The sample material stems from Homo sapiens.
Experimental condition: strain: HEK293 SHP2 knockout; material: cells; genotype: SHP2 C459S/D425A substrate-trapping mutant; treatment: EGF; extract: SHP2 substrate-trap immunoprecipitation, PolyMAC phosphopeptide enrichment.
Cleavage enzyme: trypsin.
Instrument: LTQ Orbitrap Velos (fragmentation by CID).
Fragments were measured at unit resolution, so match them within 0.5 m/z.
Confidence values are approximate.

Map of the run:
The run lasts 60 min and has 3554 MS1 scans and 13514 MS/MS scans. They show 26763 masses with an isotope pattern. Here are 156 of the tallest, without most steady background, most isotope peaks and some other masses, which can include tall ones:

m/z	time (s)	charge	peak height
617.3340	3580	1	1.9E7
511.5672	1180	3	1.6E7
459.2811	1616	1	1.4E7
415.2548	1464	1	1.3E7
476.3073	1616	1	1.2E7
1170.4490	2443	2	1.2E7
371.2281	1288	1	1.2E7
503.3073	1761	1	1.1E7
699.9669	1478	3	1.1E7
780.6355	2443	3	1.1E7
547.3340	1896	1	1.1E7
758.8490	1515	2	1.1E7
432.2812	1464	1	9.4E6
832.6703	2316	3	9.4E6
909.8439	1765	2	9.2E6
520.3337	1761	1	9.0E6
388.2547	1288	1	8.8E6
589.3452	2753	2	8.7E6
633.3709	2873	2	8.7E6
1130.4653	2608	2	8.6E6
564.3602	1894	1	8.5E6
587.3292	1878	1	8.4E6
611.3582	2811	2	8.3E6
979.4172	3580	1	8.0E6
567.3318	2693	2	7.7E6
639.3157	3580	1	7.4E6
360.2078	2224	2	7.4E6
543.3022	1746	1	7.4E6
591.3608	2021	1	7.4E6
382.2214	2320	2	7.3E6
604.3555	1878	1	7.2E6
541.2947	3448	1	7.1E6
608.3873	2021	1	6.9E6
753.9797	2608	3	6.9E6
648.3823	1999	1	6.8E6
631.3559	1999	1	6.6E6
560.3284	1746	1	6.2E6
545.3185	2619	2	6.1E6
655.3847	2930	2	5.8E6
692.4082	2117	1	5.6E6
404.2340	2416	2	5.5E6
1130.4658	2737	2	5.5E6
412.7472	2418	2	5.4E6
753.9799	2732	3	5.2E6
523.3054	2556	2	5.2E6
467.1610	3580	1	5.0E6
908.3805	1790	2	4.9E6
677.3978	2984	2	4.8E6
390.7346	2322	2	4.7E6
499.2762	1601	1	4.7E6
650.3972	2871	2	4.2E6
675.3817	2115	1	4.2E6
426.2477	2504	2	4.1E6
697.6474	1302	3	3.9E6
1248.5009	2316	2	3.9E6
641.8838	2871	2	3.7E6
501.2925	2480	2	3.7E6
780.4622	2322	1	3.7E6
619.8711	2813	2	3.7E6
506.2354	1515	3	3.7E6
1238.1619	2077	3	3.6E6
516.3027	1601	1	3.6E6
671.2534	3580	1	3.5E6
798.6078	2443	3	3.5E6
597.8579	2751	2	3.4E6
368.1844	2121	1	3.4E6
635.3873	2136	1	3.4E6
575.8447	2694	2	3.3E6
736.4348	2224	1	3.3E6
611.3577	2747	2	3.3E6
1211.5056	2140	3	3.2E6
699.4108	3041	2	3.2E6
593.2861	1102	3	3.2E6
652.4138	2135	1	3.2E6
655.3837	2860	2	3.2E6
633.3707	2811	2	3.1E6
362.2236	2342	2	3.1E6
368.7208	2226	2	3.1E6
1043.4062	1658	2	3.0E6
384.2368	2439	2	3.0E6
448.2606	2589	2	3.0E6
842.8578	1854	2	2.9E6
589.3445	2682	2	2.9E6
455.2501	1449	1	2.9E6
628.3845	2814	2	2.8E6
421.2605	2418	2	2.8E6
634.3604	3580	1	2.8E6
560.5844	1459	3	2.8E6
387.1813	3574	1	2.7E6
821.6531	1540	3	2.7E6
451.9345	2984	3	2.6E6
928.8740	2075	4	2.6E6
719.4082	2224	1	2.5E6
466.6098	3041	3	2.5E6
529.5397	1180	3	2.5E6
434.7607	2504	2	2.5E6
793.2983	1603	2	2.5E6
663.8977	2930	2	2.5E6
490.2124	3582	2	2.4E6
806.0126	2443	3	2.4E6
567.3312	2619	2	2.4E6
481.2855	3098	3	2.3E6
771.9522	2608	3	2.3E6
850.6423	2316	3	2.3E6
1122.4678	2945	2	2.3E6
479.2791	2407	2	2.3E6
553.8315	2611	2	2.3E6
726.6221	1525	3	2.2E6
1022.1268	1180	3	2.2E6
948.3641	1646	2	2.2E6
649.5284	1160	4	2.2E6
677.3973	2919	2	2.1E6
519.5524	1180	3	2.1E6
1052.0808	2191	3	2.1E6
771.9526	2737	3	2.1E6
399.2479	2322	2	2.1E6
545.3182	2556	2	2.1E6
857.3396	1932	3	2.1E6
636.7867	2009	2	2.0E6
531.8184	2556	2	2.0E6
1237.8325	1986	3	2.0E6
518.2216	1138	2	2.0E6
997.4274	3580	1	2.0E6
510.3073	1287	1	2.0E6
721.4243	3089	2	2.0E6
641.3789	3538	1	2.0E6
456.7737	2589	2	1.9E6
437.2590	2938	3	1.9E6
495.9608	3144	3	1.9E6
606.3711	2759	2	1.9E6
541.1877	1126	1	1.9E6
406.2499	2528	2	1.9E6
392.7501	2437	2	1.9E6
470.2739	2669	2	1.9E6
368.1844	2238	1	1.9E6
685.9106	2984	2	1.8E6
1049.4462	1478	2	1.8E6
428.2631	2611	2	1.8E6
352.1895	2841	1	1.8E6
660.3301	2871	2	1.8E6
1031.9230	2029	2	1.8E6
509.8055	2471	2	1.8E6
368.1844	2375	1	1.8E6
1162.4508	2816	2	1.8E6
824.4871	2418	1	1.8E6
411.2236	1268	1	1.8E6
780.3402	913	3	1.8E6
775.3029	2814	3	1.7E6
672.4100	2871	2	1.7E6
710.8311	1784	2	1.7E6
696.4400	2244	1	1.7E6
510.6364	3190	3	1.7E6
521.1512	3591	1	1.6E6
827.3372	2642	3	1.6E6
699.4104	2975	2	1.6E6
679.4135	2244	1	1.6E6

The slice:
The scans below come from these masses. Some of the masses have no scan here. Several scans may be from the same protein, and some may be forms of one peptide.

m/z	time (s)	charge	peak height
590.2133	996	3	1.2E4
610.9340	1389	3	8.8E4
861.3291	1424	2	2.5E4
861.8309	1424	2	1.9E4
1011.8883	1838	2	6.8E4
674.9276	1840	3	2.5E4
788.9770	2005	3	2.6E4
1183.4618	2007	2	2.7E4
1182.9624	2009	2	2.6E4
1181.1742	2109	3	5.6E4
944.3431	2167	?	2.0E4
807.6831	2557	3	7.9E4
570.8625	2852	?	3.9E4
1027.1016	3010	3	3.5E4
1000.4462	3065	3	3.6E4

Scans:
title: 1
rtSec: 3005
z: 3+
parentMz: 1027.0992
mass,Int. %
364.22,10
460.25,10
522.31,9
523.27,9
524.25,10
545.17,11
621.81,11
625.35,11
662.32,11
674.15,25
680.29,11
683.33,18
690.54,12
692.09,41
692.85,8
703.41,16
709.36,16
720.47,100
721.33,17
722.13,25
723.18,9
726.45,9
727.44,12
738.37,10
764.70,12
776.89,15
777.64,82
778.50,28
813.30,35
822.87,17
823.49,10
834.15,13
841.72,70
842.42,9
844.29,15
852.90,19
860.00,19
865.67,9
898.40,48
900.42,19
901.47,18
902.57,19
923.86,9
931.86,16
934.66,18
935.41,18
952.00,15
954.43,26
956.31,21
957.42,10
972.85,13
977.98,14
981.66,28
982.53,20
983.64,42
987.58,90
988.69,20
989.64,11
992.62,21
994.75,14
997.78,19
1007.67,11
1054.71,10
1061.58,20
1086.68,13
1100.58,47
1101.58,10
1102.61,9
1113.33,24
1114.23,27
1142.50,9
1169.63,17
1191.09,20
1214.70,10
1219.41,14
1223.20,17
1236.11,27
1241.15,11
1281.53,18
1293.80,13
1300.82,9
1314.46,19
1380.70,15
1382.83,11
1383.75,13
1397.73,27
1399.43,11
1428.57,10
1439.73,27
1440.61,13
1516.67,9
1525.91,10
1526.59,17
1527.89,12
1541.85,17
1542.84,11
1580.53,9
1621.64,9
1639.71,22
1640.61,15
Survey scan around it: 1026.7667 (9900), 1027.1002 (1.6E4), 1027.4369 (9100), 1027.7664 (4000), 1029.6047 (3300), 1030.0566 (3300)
Fragment assignments: y5 (625.35) | y6 +T (726.45) | y7 +S (813.30) | y8 +S (900.42) | y9 +S (987.58) | y10 +L (1100.58) | y13 +PGQ (1382.83) | y13 2+ (692.09) | y14 +G (1439.73) | y14 2+ (720.47) | y15 2+ +I (776.89) | y16 2+ +E (841.72) | y17 2+ +L (898.40) | y21 2+ (1113.33) | b4 (524.25) | b9 (1169.63) | b11 +DL (1397.73) | b12 +E (1526.59) | b13 +I (1639.71) | y4-H2O (460.25) | y6-NH3 (709.36) | b12-H3PO4 (1428.57) | b18-H3PO4 2+ (997.78) | y9 13C (988.69) | y10 13C (1101.58) | y14 13C (1440.61) | b13 13C (1640.61)
Suggested sequence: IS[+79.9663]ENSY[+79.9663]SLDDLEIGPGQLSSSTFDSEK at M+1 - very weak, 35%; alternatively IS[+79.9663]ENS[+79.9663]YSLDDLEIGPGQLSSSTFDSEK at M+1 - very weak, 20%; alternatively ISENS[+79.9663]Y[+79.9663]SLDDLEIGPGQLSSSTFDSEK at M+1 - very weak, 20%; alternatively ISENSY[+79.9663]S[+79.9663]LDDLEIGPGQLSSSTFDSEK at M+1 - very weak, 10%
From: LIM domain and actin-binding protein 1 (LIMA1, Q9UHB6)

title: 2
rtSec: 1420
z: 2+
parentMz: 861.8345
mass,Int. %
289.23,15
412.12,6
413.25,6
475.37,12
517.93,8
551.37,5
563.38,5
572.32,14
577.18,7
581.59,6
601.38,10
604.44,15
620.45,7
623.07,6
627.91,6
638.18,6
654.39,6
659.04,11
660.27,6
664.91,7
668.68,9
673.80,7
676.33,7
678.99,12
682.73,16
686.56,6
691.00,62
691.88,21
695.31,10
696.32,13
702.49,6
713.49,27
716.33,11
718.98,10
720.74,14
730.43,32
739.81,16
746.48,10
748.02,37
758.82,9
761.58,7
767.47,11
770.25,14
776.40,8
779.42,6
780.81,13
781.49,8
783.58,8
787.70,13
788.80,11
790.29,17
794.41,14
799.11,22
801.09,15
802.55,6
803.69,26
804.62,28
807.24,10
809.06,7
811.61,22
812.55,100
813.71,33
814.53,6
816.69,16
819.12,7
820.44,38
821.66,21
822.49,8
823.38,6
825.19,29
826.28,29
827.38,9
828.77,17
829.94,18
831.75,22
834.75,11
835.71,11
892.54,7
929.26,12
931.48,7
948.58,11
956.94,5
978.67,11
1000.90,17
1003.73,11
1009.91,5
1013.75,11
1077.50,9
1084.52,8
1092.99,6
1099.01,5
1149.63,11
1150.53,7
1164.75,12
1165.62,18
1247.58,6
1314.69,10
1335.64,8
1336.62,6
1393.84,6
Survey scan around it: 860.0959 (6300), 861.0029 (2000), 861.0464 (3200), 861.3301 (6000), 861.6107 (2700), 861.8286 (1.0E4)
Fragment assignments: y3 +GGR (289.23) | y5 +SV (475.37) | y6 +E (604.44) | y8 +SE (820.44) | y9 +Q (948.58) | y10 +E (1077.50) | y12 2+ +M[+15.9949]S[+79.9663] (696.32) | y13 2+ +S (739.81) | b10 (1247.58) | y7-NH3 (716.33) | y9-NH3 (931.48) | y13-H3PO4 2+ (691.00) | b6-H3PO4 (676.33) | b12-H3PO4 (1335.64) | precursor-H3PO4 2+ (812.55) | b12-H3PO4 13C (1336.62)
Suggested sequence: GWSM[+15.9949]S[+79.9663]EQSEESVGGR at M+1 - weak, 60%; alternatively GWS[+79.9663]M[+15.9949]SEQSEESVGGR at M+1 - very weak, 35%
From: LIM domain and actin-binding protein 1 (LIMA1, Q9UHB6)

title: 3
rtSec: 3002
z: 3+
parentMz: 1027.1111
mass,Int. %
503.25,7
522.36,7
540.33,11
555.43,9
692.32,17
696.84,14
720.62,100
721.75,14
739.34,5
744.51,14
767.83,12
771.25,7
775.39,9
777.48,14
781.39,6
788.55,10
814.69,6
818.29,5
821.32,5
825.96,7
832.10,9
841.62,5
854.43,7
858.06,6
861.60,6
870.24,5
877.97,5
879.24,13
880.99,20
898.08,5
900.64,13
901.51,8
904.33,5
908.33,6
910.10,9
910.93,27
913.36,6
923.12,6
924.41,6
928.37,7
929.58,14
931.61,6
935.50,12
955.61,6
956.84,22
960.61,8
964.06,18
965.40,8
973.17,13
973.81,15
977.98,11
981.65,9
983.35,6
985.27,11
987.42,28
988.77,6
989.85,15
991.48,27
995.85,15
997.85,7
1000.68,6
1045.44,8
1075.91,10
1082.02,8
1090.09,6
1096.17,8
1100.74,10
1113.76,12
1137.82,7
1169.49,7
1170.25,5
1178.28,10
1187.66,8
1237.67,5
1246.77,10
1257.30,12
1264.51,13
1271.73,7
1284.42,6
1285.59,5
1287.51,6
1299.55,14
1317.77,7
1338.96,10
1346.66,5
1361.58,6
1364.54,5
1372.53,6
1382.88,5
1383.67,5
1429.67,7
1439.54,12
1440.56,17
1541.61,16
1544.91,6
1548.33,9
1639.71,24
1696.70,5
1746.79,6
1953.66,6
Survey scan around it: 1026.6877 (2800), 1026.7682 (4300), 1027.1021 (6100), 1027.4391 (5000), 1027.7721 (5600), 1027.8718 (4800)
Fragment assignments: y8 (900.64) | y9 +S (987.42) | y10 +L (1100.74) | y13 +PGQ (1382.88) | y13 2+ (692.32) | y14 2+ +G (720.62) | y16 2+ +EI (841.62) | y18 2+ +DL (955.61) | b6 (854.43) | b9 +SLD (1169.49) | b10 +D (1284.42) | b13 +LEI (1639.71) | b14 +G (1696.70) | b17 2+ +PGQ (989.85) | b19 2+ +LS (1090.09) | b11-H3PO4 (1299.55) | y14 or y25 2+ (1439.54) | y8 13C (901.51)
Suggested sequence: ISENS[+79.9663]Y[+79.9663]SLDDLEIGPGQLSSSTFDSEK at M+1 - very weak, 25%; alternatively IS[+79.9663]ENSY[+79.9663]SLDDLEIGPGQLSSSTFDSEK at M+1 - very weak, 25%; alternatively ISENSY[+79.9663]S[+79.9663]LDDLEIGPGQLSSSTFDSEK at M+1 - very weak, 15%; alternatively IS[+79.9663]ENS[+79.9663]YSLDDLEIGPGQLSSSTFDSEK at M+1 - very weak, 10%
From: LIM domain and actin-binding protein 1 (LIMA1, Q9UHB6), if the peptide is right

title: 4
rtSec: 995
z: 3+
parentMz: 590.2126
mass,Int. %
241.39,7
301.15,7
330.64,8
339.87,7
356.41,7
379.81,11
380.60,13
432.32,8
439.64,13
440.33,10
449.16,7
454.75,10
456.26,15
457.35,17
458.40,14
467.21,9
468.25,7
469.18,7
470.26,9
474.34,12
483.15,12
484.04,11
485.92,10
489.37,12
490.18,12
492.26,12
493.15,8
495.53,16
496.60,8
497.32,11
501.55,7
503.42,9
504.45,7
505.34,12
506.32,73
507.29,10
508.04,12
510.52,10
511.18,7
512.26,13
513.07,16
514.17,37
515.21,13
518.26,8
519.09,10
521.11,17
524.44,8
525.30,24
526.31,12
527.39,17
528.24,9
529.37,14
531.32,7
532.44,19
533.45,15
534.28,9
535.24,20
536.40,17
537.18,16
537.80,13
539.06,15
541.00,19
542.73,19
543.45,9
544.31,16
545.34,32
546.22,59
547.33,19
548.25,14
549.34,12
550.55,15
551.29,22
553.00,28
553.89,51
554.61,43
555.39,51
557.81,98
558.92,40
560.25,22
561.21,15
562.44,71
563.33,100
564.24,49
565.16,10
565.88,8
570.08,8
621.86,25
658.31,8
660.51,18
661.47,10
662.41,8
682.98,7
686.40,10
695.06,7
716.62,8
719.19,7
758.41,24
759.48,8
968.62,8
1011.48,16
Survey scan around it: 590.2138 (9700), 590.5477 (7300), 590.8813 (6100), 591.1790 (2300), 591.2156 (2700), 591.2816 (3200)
Fragment assignments: y3 +S[+79.9663]YR (505.34) | y6 +PGV (758.41) | b2 +YH (301.15) | b9 2+ (554.61) | y5-H3PO4 (563.33) | y9-H3PO4 2+ (545.34) | b8-H3PO4 2+ (457.35) | b8 2+ or y4-H3PO4 (506.32) | precursor-H3PO4 3+ (557.81) | y5-H3PO4 13C (564.24) | y6 13C (759.48)
Suggested sequence: YHGHSM[+15.9949]S[+79.9663]DPGVS[+79.9663]YR - very weak, 15%; alternatively YHGHS[+79.9663]M[+15.9949]SDPGVS[+79.9663]YR - very weak, 10%
From: Pyruvate dehydrogenase E1 component subunit alpha, somatic form, mitochondrial (PDHA1, P08559) (or a close relative), if the peptide is right

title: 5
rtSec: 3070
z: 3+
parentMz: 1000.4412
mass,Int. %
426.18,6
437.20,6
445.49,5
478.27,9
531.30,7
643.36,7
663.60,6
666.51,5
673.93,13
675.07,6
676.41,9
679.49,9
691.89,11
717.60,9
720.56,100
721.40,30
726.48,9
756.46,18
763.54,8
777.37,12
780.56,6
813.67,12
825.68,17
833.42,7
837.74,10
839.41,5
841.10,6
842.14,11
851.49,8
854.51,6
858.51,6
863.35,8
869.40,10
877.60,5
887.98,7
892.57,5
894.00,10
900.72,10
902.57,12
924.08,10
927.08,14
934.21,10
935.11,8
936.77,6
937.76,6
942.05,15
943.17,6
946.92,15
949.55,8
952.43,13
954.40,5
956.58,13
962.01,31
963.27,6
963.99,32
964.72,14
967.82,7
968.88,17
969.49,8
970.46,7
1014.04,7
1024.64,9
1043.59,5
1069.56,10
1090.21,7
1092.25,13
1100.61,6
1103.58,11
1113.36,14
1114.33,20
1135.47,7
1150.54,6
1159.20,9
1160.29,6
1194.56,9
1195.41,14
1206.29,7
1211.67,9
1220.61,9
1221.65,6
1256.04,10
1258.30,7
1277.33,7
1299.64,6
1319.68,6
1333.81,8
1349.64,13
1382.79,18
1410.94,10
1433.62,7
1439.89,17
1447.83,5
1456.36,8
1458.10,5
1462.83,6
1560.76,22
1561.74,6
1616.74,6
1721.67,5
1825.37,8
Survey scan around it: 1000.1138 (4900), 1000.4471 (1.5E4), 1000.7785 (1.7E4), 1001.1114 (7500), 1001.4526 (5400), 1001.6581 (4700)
Fragment assignments: y4 (478.27) | y6 +TF (726.48) | y7 +S (813.67) | y8 +S (900.72) | y10 +LS (1100.61) | y13 +PGQ (1382.79) | y13 2+ (691.89) | y14 +G (1439.89) | y14 2+ (720.56) | y15 2+ +I (777.37) | y20 2+ (1069.56) | y21 2+ +S (1113.36) | y22 2+ +Y (1194.56) | b4 (445.49) | b12 (1447.83) | b13 +I (1560.76) | y9-H2O (969.49) | y11-NH3 (1211.67) | b11-H3PO4 (1220.61) | b12-H3PO4 (1349.64) | b13-H3PO4 (1462.83) | b15-H3PO4 (1616.74) | b16-H3PO4 2+ (837.74) | b11-H3PO4 13C (1221.65) | b13 13C (1561.74)
Suggested sequence: ISEN[+0.9840]S[+79.9663]YSLDDLEIGPGQLSSSTFDSEK - weak, 50%; alternatively ISENSY[+79.9663]SLDDLEIGPGQLSSSTFDSEK at M+1 - very weak, 20%; alternatively IS[+79.9663]ENSYSLDDLEIGPGQLSSSTFDSEK at M+1 - very weak, 10%
From: LIM domain and actin-binding protein 1 (LIMA1, Q9UHB6), if the peptide is right

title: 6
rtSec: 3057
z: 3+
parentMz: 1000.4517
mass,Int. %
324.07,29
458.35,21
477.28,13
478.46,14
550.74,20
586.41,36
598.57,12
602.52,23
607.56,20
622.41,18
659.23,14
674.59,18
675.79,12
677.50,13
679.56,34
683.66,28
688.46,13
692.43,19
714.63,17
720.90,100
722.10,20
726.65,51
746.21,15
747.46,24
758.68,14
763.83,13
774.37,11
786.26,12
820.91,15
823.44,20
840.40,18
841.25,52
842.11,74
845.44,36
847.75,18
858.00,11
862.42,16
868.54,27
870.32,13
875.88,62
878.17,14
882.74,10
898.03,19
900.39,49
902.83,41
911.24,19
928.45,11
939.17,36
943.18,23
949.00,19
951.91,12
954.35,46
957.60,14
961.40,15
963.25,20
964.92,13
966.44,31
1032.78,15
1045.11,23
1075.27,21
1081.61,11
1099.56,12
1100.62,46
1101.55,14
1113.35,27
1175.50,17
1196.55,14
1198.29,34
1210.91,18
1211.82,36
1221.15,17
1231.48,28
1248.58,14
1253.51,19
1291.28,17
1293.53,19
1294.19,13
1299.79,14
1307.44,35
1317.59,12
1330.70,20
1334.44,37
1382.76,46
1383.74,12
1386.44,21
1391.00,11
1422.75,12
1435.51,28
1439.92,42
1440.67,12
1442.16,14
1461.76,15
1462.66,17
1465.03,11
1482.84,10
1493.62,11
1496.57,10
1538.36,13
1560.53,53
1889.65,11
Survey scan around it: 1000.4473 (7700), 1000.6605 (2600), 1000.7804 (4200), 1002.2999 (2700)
Fragment assignments: y4 (478.46) | y6 +TF (726.65) | y8 +SS (900.39) | y10 +LS (1100.62) | y13 +PGQ (1382.76) | y14 +G (1439.92) | y16 2+ +EI (841.25) | y17 2+ +L (898.03) | y21 2+ (1113.35) | b6 (774.37) | b11 (1317.59) | b13-H3PO4 (1461.76) | b18-H3PO4 2+ or b8-NH3 (957.60) | y10 13C (1101.55) | y13 13C (1383.74)
Suggested sequence: IS[+79.9663]ENSYSLDDLEIGPGQLSSSTFDSEK at M+1 - very weak, 30%; alternatively ISENS[+79.9663]YSLDDLEIGPGQLSSSTFDSEK at M+1 - very weak, 20%; alternatively ISENSYS[+79.9663]LDDLEIGPGQLSSSTFDSEK at M+1 - very weak, 15%; alternatively ISENSY[+79.9663]SLDDLEIGPGQLSSSTFDSEK at M+1 - very weak, 10%
From: LIM domain and actin-binding protein 1 (LIMA1, Q9UHB6), if the peptide is right

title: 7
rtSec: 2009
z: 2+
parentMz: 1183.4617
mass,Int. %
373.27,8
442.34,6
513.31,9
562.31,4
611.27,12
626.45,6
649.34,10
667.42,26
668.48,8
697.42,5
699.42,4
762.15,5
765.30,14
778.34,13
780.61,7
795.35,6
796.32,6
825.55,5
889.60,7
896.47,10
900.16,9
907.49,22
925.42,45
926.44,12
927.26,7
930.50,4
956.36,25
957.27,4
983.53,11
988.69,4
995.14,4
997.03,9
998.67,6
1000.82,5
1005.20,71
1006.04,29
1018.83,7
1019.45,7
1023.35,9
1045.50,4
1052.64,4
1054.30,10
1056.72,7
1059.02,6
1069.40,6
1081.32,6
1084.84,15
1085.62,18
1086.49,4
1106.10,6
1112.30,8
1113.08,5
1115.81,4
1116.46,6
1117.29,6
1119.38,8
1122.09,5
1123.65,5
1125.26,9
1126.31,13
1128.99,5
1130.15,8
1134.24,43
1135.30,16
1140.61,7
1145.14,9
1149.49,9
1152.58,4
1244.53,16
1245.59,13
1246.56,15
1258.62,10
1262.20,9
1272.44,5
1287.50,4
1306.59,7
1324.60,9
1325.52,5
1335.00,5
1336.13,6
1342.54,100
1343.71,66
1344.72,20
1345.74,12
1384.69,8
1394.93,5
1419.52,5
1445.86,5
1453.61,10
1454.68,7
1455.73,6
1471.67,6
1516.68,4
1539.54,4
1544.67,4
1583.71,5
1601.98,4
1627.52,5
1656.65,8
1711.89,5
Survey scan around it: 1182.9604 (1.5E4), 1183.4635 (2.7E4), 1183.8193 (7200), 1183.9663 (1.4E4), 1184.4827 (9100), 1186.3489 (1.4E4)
Fragment assignments: y3 +PEK (373.27) | y5 +AS[+79.9663] (611.27) | y7 +AI (795.35) | y8 +T (896.47) | y9 +S (983.53) | y11 +C[+58.0055]T (1245.59) | y12 +P (1342.54) | y13 +E (1471.67) | y18 2+ (1054.30) | b6 (765.30) | b8 +EE (1023.35) | y4-H3PO4 (442.34) | y5-H3PO4 (513.31) | y6-H3PO4 (626.45) | y7-H3PO4 (697.42) | y7-NH3 (778.34) | y12-H3PO4 (1244.53) | y12-H2O (1324.60) | y13-H2O (1453.61) | y14-NH3 (1583.71) | y16-H3PO4 2+ (900.16) | y17-H3PO4 2+ (956.36) | b6-H3PO4 (667.42) | b8-H3PO4 (925.42) | b15-H3PO4 (1656.65) | y18-H3PO4 2+ or y17 2+ (1005.20) | precursor-H3PO4 2+ (1134.24) | b6-H3PO4 13C (668.48) | b8-H3PO4 13C (926.44) | y12 13C (1343.71)
Suggested sequence: EEPLS[+79.9663]EEEPC[+58.0055]TSTAIAS[+79.9663]PEK at M+1 - strong, 90%
From: Nucleolar protein 58 (NOP58, Q9Y2X3)

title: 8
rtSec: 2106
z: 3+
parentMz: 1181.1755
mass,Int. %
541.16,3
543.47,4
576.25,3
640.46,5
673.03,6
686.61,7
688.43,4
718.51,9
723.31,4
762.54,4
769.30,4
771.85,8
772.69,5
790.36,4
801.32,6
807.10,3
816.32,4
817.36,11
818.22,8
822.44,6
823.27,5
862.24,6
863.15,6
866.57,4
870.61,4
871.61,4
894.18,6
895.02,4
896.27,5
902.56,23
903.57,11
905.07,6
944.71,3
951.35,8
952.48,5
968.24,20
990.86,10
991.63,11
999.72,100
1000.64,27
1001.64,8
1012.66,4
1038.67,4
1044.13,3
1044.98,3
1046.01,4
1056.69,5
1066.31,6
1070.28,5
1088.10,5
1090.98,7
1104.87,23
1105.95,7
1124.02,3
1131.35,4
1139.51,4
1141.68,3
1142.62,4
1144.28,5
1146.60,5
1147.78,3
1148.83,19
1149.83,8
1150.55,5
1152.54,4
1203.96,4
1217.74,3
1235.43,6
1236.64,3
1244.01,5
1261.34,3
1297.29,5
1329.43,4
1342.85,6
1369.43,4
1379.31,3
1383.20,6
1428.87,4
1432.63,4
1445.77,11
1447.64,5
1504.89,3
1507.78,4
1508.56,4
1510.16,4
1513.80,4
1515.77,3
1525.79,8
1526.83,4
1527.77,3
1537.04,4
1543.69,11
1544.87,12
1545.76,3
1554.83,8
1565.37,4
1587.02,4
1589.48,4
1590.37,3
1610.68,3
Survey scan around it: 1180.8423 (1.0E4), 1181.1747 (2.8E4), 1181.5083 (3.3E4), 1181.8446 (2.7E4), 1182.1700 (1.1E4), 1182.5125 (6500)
Fragment assignments: y10 (1235.43) | y27 2+ (1543.69) | b12 (1445.77) | y14-H3PO4 (1525.79) | y19-H3PO4 2+ (999.72) | y26 3+ or y18 2+ (991.63) | y14-H3PO4 13C (1526.83)
Suggested sequence: EHSTNKNVFINC[+58.0055]LSSGKSEGDDS[+79.9663]GFTEDQTR at M+1 - very weak, 20%; alternatively EHSTNKNVFINC[+58.0055]LSSGKSEGDDSGFTEDQT[+79.9663]R at M+1 - very weak, 5%; alternatively EHSTNKNVFINC[+58.0055]LSSGKSEGDDSGFT[+79.9663]EDQTR at M+1 - very weak, 5%; alternatively EHSTNKNVFINC[+58.0055]LSSGKS[+79.9663]EGDDSGFTEDQTR at M+1 - very weak, 5%
From: Serine-rich coiled-coil domain-containing protein 1 (CCSER1, Q9C0I3), if the peptide is right

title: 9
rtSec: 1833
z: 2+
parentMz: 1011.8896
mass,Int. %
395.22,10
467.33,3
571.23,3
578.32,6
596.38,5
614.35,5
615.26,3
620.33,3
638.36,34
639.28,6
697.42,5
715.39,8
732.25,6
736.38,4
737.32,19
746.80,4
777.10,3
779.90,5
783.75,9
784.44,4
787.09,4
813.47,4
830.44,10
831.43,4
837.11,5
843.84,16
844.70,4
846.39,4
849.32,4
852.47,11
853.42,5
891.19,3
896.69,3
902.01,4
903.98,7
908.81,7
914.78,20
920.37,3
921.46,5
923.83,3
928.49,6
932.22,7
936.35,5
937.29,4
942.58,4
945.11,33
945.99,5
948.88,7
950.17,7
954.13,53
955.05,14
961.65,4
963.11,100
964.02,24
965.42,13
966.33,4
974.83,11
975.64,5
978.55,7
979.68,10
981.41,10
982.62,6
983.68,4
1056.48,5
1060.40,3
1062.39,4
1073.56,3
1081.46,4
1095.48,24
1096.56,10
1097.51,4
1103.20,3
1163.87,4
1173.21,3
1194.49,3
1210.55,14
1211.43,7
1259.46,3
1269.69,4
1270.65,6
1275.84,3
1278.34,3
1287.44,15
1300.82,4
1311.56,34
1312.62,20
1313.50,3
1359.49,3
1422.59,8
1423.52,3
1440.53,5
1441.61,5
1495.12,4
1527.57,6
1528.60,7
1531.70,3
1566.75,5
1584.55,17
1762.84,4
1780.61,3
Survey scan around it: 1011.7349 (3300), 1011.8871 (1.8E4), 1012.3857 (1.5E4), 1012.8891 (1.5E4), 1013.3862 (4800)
Fragment assignments: y3 +TFK (395.22) | y4 +Y[+79.9663] (638.36) | y5 +V (737.32) | y6 +D (852.47) | y7 +E (981.41) | y8 +N (1095.48) | y9 +D (1210.55) | y10 +T (1311.56) | y11 +E (1440.53) | y12 +S (1527.57) | y13 +G (1584.55) | b8 (813.47) | b9 +D (928.49) | y4-H2O (620.33) | y11-H2O (1422.59) | y13-H2O 2+ (783.75) | b7-H3PO4 (614.35) | b8-H3PO4 (715.39) | b9-H3PO4 (830.44) | b11-H3PO4 (1073.56) | b13-H3PO4 (1287.44) | precursor-H3PO4 2+ (963.11) | y4 13C (639.28) | b9-H3PO4 13C (831.43) | y6 13C (853.42) | y8 13C (1096.56) | y9 13C (1211.43) | y10 13C (1312.62) | y11 13C (1441.61) | y12 13C (1528.60)
Suggested sequence: GS[+79.9663]LTGSETDNEDVY[+79.9663]TFK - strong, 85%; alternatively GSLT[+79.9663]GSETDNEDVY[+79.9663]TFK - very weak, 10%
From: GRB2-associated-binding protein 2 (GAB2, Q9UQC2)

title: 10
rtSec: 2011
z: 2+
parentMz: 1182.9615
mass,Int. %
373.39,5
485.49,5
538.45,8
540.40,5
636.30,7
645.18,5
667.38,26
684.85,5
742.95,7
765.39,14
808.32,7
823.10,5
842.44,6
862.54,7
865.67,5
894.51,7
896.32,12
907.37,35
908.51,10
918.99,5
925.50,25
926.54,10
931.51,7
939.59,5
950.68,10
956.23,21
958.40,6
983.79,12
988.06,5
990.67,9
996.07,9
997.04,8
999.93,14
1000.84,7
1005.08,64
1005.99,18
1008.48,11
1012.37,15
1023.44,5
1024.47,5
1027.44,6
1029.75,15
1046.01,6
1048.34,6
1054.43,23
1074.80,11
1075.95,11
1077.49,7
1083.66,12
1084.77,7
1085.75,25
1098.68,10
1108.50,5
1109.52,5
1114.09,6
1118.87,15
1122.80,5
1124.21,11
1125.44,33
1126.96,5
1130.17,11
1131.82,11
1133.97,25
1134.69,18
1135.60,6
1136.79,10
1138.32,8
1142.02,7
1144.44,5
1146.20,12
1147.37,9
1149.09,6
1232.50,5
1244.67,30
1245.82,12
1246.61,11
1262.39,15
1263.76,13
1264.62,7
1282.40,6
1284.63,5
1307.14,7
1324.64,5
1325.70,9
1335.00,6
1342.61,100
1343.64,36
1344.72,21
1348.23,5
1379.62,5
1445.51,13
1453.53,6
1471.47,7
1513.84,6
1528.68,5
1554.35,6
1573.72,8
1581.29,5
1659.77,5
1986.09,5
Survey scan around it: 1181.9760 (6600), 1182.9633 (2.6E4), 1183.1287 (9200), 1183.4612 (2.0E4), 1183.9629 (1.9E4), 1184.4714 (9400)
Fragment assignments: y3 +PEK (373.39) | y4 +S[+79.9663] (540.40) | y8 (896.32) | y9 +S (983.79) | y12 +PC[+58.0055]T (1342.61) | y15 2+ +EEE (865.67) | y19 2+ (1118.87) | b5 (636.30) | b6 +E (765.39) | b7 +E (894.51) | b8 +E (1023.44) | y12-H3PO4 (1244.67) | y12-H2O (1324.64) | y12-NH3 (1325.70) | y18-H3PO4 2+ (1005.08) | b5-H3PO4 (538.45) | b6-H3PO4 (667.38) | b8-H3PO4 (925.50) | b11-H3PO4 (1284.63) | precursor-H3PO4 2+ (1133.97) | b8-H3PO4 13C (926.54) | y12-H3PO4 13C (1245.82) | y12 13C (1343.64)
Suggested sequence: EEPLS[+79.9663]EEEPC[+58.0055]TSTAIAS[+79.9663]PEK - strong, 85%
From: Nucleolar protein 58 (NOP58, Q9Y2X3)

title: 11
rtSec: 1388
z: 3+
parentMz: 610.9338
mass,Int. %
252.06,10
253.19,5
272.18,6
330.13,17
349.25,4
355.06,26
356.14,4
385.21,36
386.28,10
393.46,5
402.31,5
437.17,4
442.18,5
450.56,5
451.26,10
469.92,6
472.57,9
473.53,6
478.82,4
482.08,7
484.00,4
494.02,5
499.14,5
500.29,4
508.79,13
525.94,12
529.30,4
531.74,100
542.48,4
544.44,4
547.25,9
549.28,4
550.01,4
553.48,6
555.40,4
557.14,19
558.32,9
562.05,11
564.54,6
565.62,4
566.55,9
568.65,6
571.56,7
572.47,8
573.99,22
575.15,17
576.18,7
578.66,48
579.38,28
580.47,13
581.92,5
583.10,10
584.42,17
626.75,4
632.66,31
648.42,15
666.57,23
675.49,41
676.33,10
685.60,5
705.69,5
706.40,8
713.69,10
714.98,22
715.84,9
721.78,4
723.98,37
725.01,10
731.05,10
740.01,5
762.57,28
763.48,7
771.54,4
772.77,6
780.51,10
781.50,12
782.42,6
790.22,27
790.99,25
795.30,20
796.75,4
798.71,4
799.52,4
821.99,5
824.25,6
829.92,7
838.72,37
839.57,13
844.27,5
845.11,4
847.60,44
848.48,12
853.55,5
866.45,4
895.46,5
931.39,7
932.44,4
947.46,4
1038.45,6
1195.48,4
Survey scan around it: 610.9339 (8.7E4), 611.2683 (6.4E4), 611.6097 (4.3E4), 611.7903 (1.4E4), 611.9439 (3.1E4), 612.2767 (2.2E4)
Fragment assignments: y2 +PR (272.18) | y3 +L (385.21) | y6 +TY[+79.9663]D (844.27) | y7 +S (931.39) | y10 2+ +FRD (675.49) | y11 2+ +E (740.01) | y12 2+ +T (790.22) | y13 2+ +N (847.60) | b2 +HN (252.06) | b8 3+ (330.13) | b11 2+ +TY[+79.9663]D (723.98) | b12 2+ +L (780.51) | y11-H2O 2+ (731.05) | y12-H2O 2+ (781.50) | b11-H2O 2+ (714.98) | b10 2+ or y10-H2O 2+ (666.57) | y3 13C (386.28) | y7 13C (932.44)
Suggested sequence: HNTEFRDSTY[+79.9663]DLPR - very strong, 99%
From: GRB2-associated-binding protein 2 (GAB2, Q9UQC2)

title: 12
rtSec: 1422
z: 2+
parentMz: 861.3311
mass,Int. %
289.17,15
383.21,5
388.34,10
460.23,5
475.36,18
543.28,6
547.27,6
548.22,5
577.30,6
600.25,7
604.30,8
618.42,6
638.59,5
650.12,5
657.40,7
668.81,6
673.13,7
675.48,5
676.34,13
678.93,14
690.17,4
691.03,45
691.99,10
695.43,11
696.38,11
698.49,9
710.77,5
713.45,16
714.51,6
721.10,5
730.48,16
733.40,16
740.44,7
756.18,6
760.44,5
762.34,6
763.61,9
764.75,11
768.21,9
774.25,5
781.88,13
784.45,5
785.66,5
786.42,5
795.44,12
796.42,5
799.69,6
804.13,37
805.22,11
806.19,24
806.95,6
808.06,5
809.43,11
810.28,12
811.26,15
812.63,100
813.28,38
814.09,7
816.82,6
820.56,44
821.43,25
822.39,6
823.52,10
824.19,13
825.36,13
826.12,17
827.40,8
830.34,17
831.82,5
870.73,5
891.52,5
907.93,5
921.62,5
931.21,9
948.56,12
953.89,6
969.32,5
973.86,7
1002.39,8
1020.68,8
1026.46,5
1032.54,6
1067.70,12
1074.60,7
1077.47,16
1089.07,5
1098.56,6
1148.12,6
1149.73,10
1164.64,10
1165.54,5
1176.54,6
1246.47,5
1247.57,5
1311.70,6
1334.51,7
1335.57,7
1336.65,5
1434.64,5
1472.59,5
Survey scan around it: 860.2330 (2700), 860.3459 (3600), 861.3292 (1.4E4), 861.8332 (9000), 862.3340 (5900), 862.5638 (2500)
Fragment assignments: y3 +GGR (289.17) | y4 +V (388.34) | y5 +S (475.36) | y6 +E (604.30) | y7 +E (733.40) | y8 +S (820.56) | y9 +Q (948.56) | y10 +E (1077.47) | y11 +S (1164.64) | y12 +M[+15.9949] (1311.70) | b6 (774.25) | b10 (1247.57) | b11 +S (1334.51) | y13-H3PO4 2+ (691.03) | b4-H3PO4 (460.23) | b5-H3PO4 (547.27) | b6-H3PO4 (676.34) | b6-H2O (756.18) | b7-H3PO4 (804.13) | b8-H3PO4 (891.52) | b12-H3PO4 (1335.57) | b13-H2O (1472.59) | a3 (383.21) | precursor-H3PO4 2+ (812.63) | b7-H3PO4 13C (805.22) | y8 13C (821.43) | y11 13C (1165.54) | b12-H3PO4 13C (1336.65)
Suggested sequence: GWS[+79.9663]M[+15.9949]SEQSEESVGGR - moderate, 65%; alternatively GWSM[+15.9949]S[+79.9663]EQSEESVGGR - very weak, 30%
From: LIM domain and actin-binding protein 1 (LIMA1, Q9UHB6)

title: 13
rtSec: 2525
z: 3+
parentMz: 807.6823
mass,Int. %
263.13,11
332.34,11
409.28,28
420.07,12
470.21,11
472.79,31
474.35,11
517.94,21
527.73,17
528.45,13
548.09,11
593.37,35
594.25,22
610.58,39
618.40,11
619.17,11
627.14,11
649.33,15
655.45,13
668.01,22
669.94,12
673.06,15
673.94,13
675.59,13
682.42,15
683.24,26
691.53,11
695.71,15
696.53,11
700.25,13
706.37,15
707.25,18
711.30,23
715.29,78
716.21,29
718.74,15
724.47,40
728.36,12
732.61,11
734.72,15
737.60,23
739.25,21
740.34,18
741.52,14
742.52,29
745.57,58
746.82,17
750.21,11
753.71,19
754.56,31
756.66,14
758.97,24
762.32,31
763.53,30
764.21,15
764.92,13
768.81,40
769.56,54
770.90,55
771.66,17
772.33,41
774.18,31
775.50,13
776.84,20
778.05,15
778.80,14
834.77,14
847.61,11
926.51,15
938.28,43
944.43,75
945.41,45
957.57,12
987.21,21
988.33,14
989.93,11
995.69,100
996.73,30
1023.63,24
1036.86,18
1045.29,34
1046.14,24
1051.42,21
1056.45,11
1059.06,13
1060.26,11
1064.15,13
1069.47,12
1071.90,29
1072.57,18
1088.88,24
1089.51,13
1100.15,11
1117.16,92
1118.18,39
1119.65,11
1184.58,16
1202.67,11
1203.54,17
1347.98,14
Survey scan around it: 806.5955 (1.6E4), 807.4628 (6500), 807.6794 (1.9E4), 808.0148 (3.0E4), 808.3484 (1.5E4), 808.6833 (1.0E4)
Fragment assignments: y3 +PHR (409.28) | y5 +PS (593.37) | y8 +PSS[+79.9663] (944.43) | y8 2+ (472.79) | y9 +Q (1072.57) | y10 2+ +F (610.58) | y11 2+ +D (668.01) | y12 2+ +L (724.47) | y15 2+ +Y[+79.9663]LA (938.28) | y16 2+ +D (995.69) | y17 2+ +V (1045.29) | y19 2+ +GS (1117.16) | b7-H2O (772.33) | b12 2+ or y12-H3PO4 2+ (675.59) | y8 13C (945.41)
Suggested sequence: STGSVDY[+79.9663]LALDFQPSS[+79.9663]PSPHR - weak, 55%; alternatively STGSVDY[+79.9663]LALDFQPSSPS[+79.9663]PHR - very weak, 25%; alternatively STGSVDY[+79.9663]LALDFQPS[+79.9663]SPSPHR - very weak, 10%
From: GRB2-associated-binding protein 2 (GAB2, Q9UQC2)

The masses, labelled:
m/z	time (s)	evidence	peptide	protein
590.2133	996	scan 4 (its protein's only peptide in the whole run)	YHGHSM[+15.9949]S[+79.9663]DPGVS[+79.9663]YR (only a guess)	PDHA1 (or a close relative), if the peptide is right (rests on one peptide)
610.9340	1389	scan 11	HNTEFRDSTY[+79.9663]DLPR	GAB2
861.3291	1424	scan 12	GWS[+79.9663]M[+15.9949]SEQSEESVGGR (site uncertain)	LIMA1
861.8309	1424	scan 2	GWSM[+15.9949]S[+79.9663]EQSEESVGGR at M+1 (site uncertain)	LIMA1
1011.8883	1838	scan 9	GS[+79.9663]LTGSETDNEDVY[+79.9663]TFK (site uncertain)	GAB2
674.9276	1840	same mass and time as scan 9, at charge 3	GS[+79.9663]LTGSETDNEDVY[+79.9663]TFK (site uncertain)	GAB2
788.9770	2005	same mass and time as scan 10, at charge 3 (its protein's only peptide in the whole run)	EEPLS[+79.9663]EEEPC[+58.0055]TSTAIAS[+79.9663]PEK	NOP58 (rests on one peptide)
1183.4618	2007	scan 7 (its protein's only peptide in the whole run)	EEPLS[+79.9663]EEEPC[+58.0055]TSTAIAS[+79.9663]PEK at M+1	NOP58 (rests on one peptide)
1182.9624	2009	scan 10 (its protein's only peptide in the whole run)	EEPLS[+79.9663]EEEPC[+58.0055]TSTAIAS[+79.9663]PEK	NOP58 (rests on one peptide)
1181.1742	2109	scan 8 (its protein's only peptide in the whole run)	EHSTNKNVFINC[+58.0055]LSSGKSEGDDS[+79.9663]GFTEDQTR at M+1 (only a guess)	CCSER1, if the peptide is right (rests on one peptide)
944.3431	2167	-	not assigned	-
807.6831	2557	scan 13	STGSVDY[+79.9663]LALDFQPSS[+79.9663]PSPHR (site uncertain)	GAB2
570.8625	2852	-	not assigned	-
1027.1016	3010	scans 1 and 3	IS[+79.9663]ENSY[+79.9663]SLDDLEIGPGQLSSSTFDSEK at M+1 (site uncertain)	LIMA1
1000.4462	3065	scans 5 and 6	ISEN[+0.9840]S[+79.9663]YSLDDLEIGPGQLSSSTFDSEK (uncertain)	LIMA1, if the peptide is right

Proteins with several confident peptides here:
- Scans 1, 2 and 12: 2 peptides of LIM domain and actin-binding protein 1 (LIMA1, Q9UHB6). These scans cover residues 224-250 and 615-629 of its 759 residues. Scans 3, 5 and 6 may belong here too.
- Scans 9, 11 and 13: 3 peptides of GRB2-associated-binding protein 2 (GAB2, Q9UQC2). These scans cover residues 257-270, 280-296 and 608-628 of its 676 residues.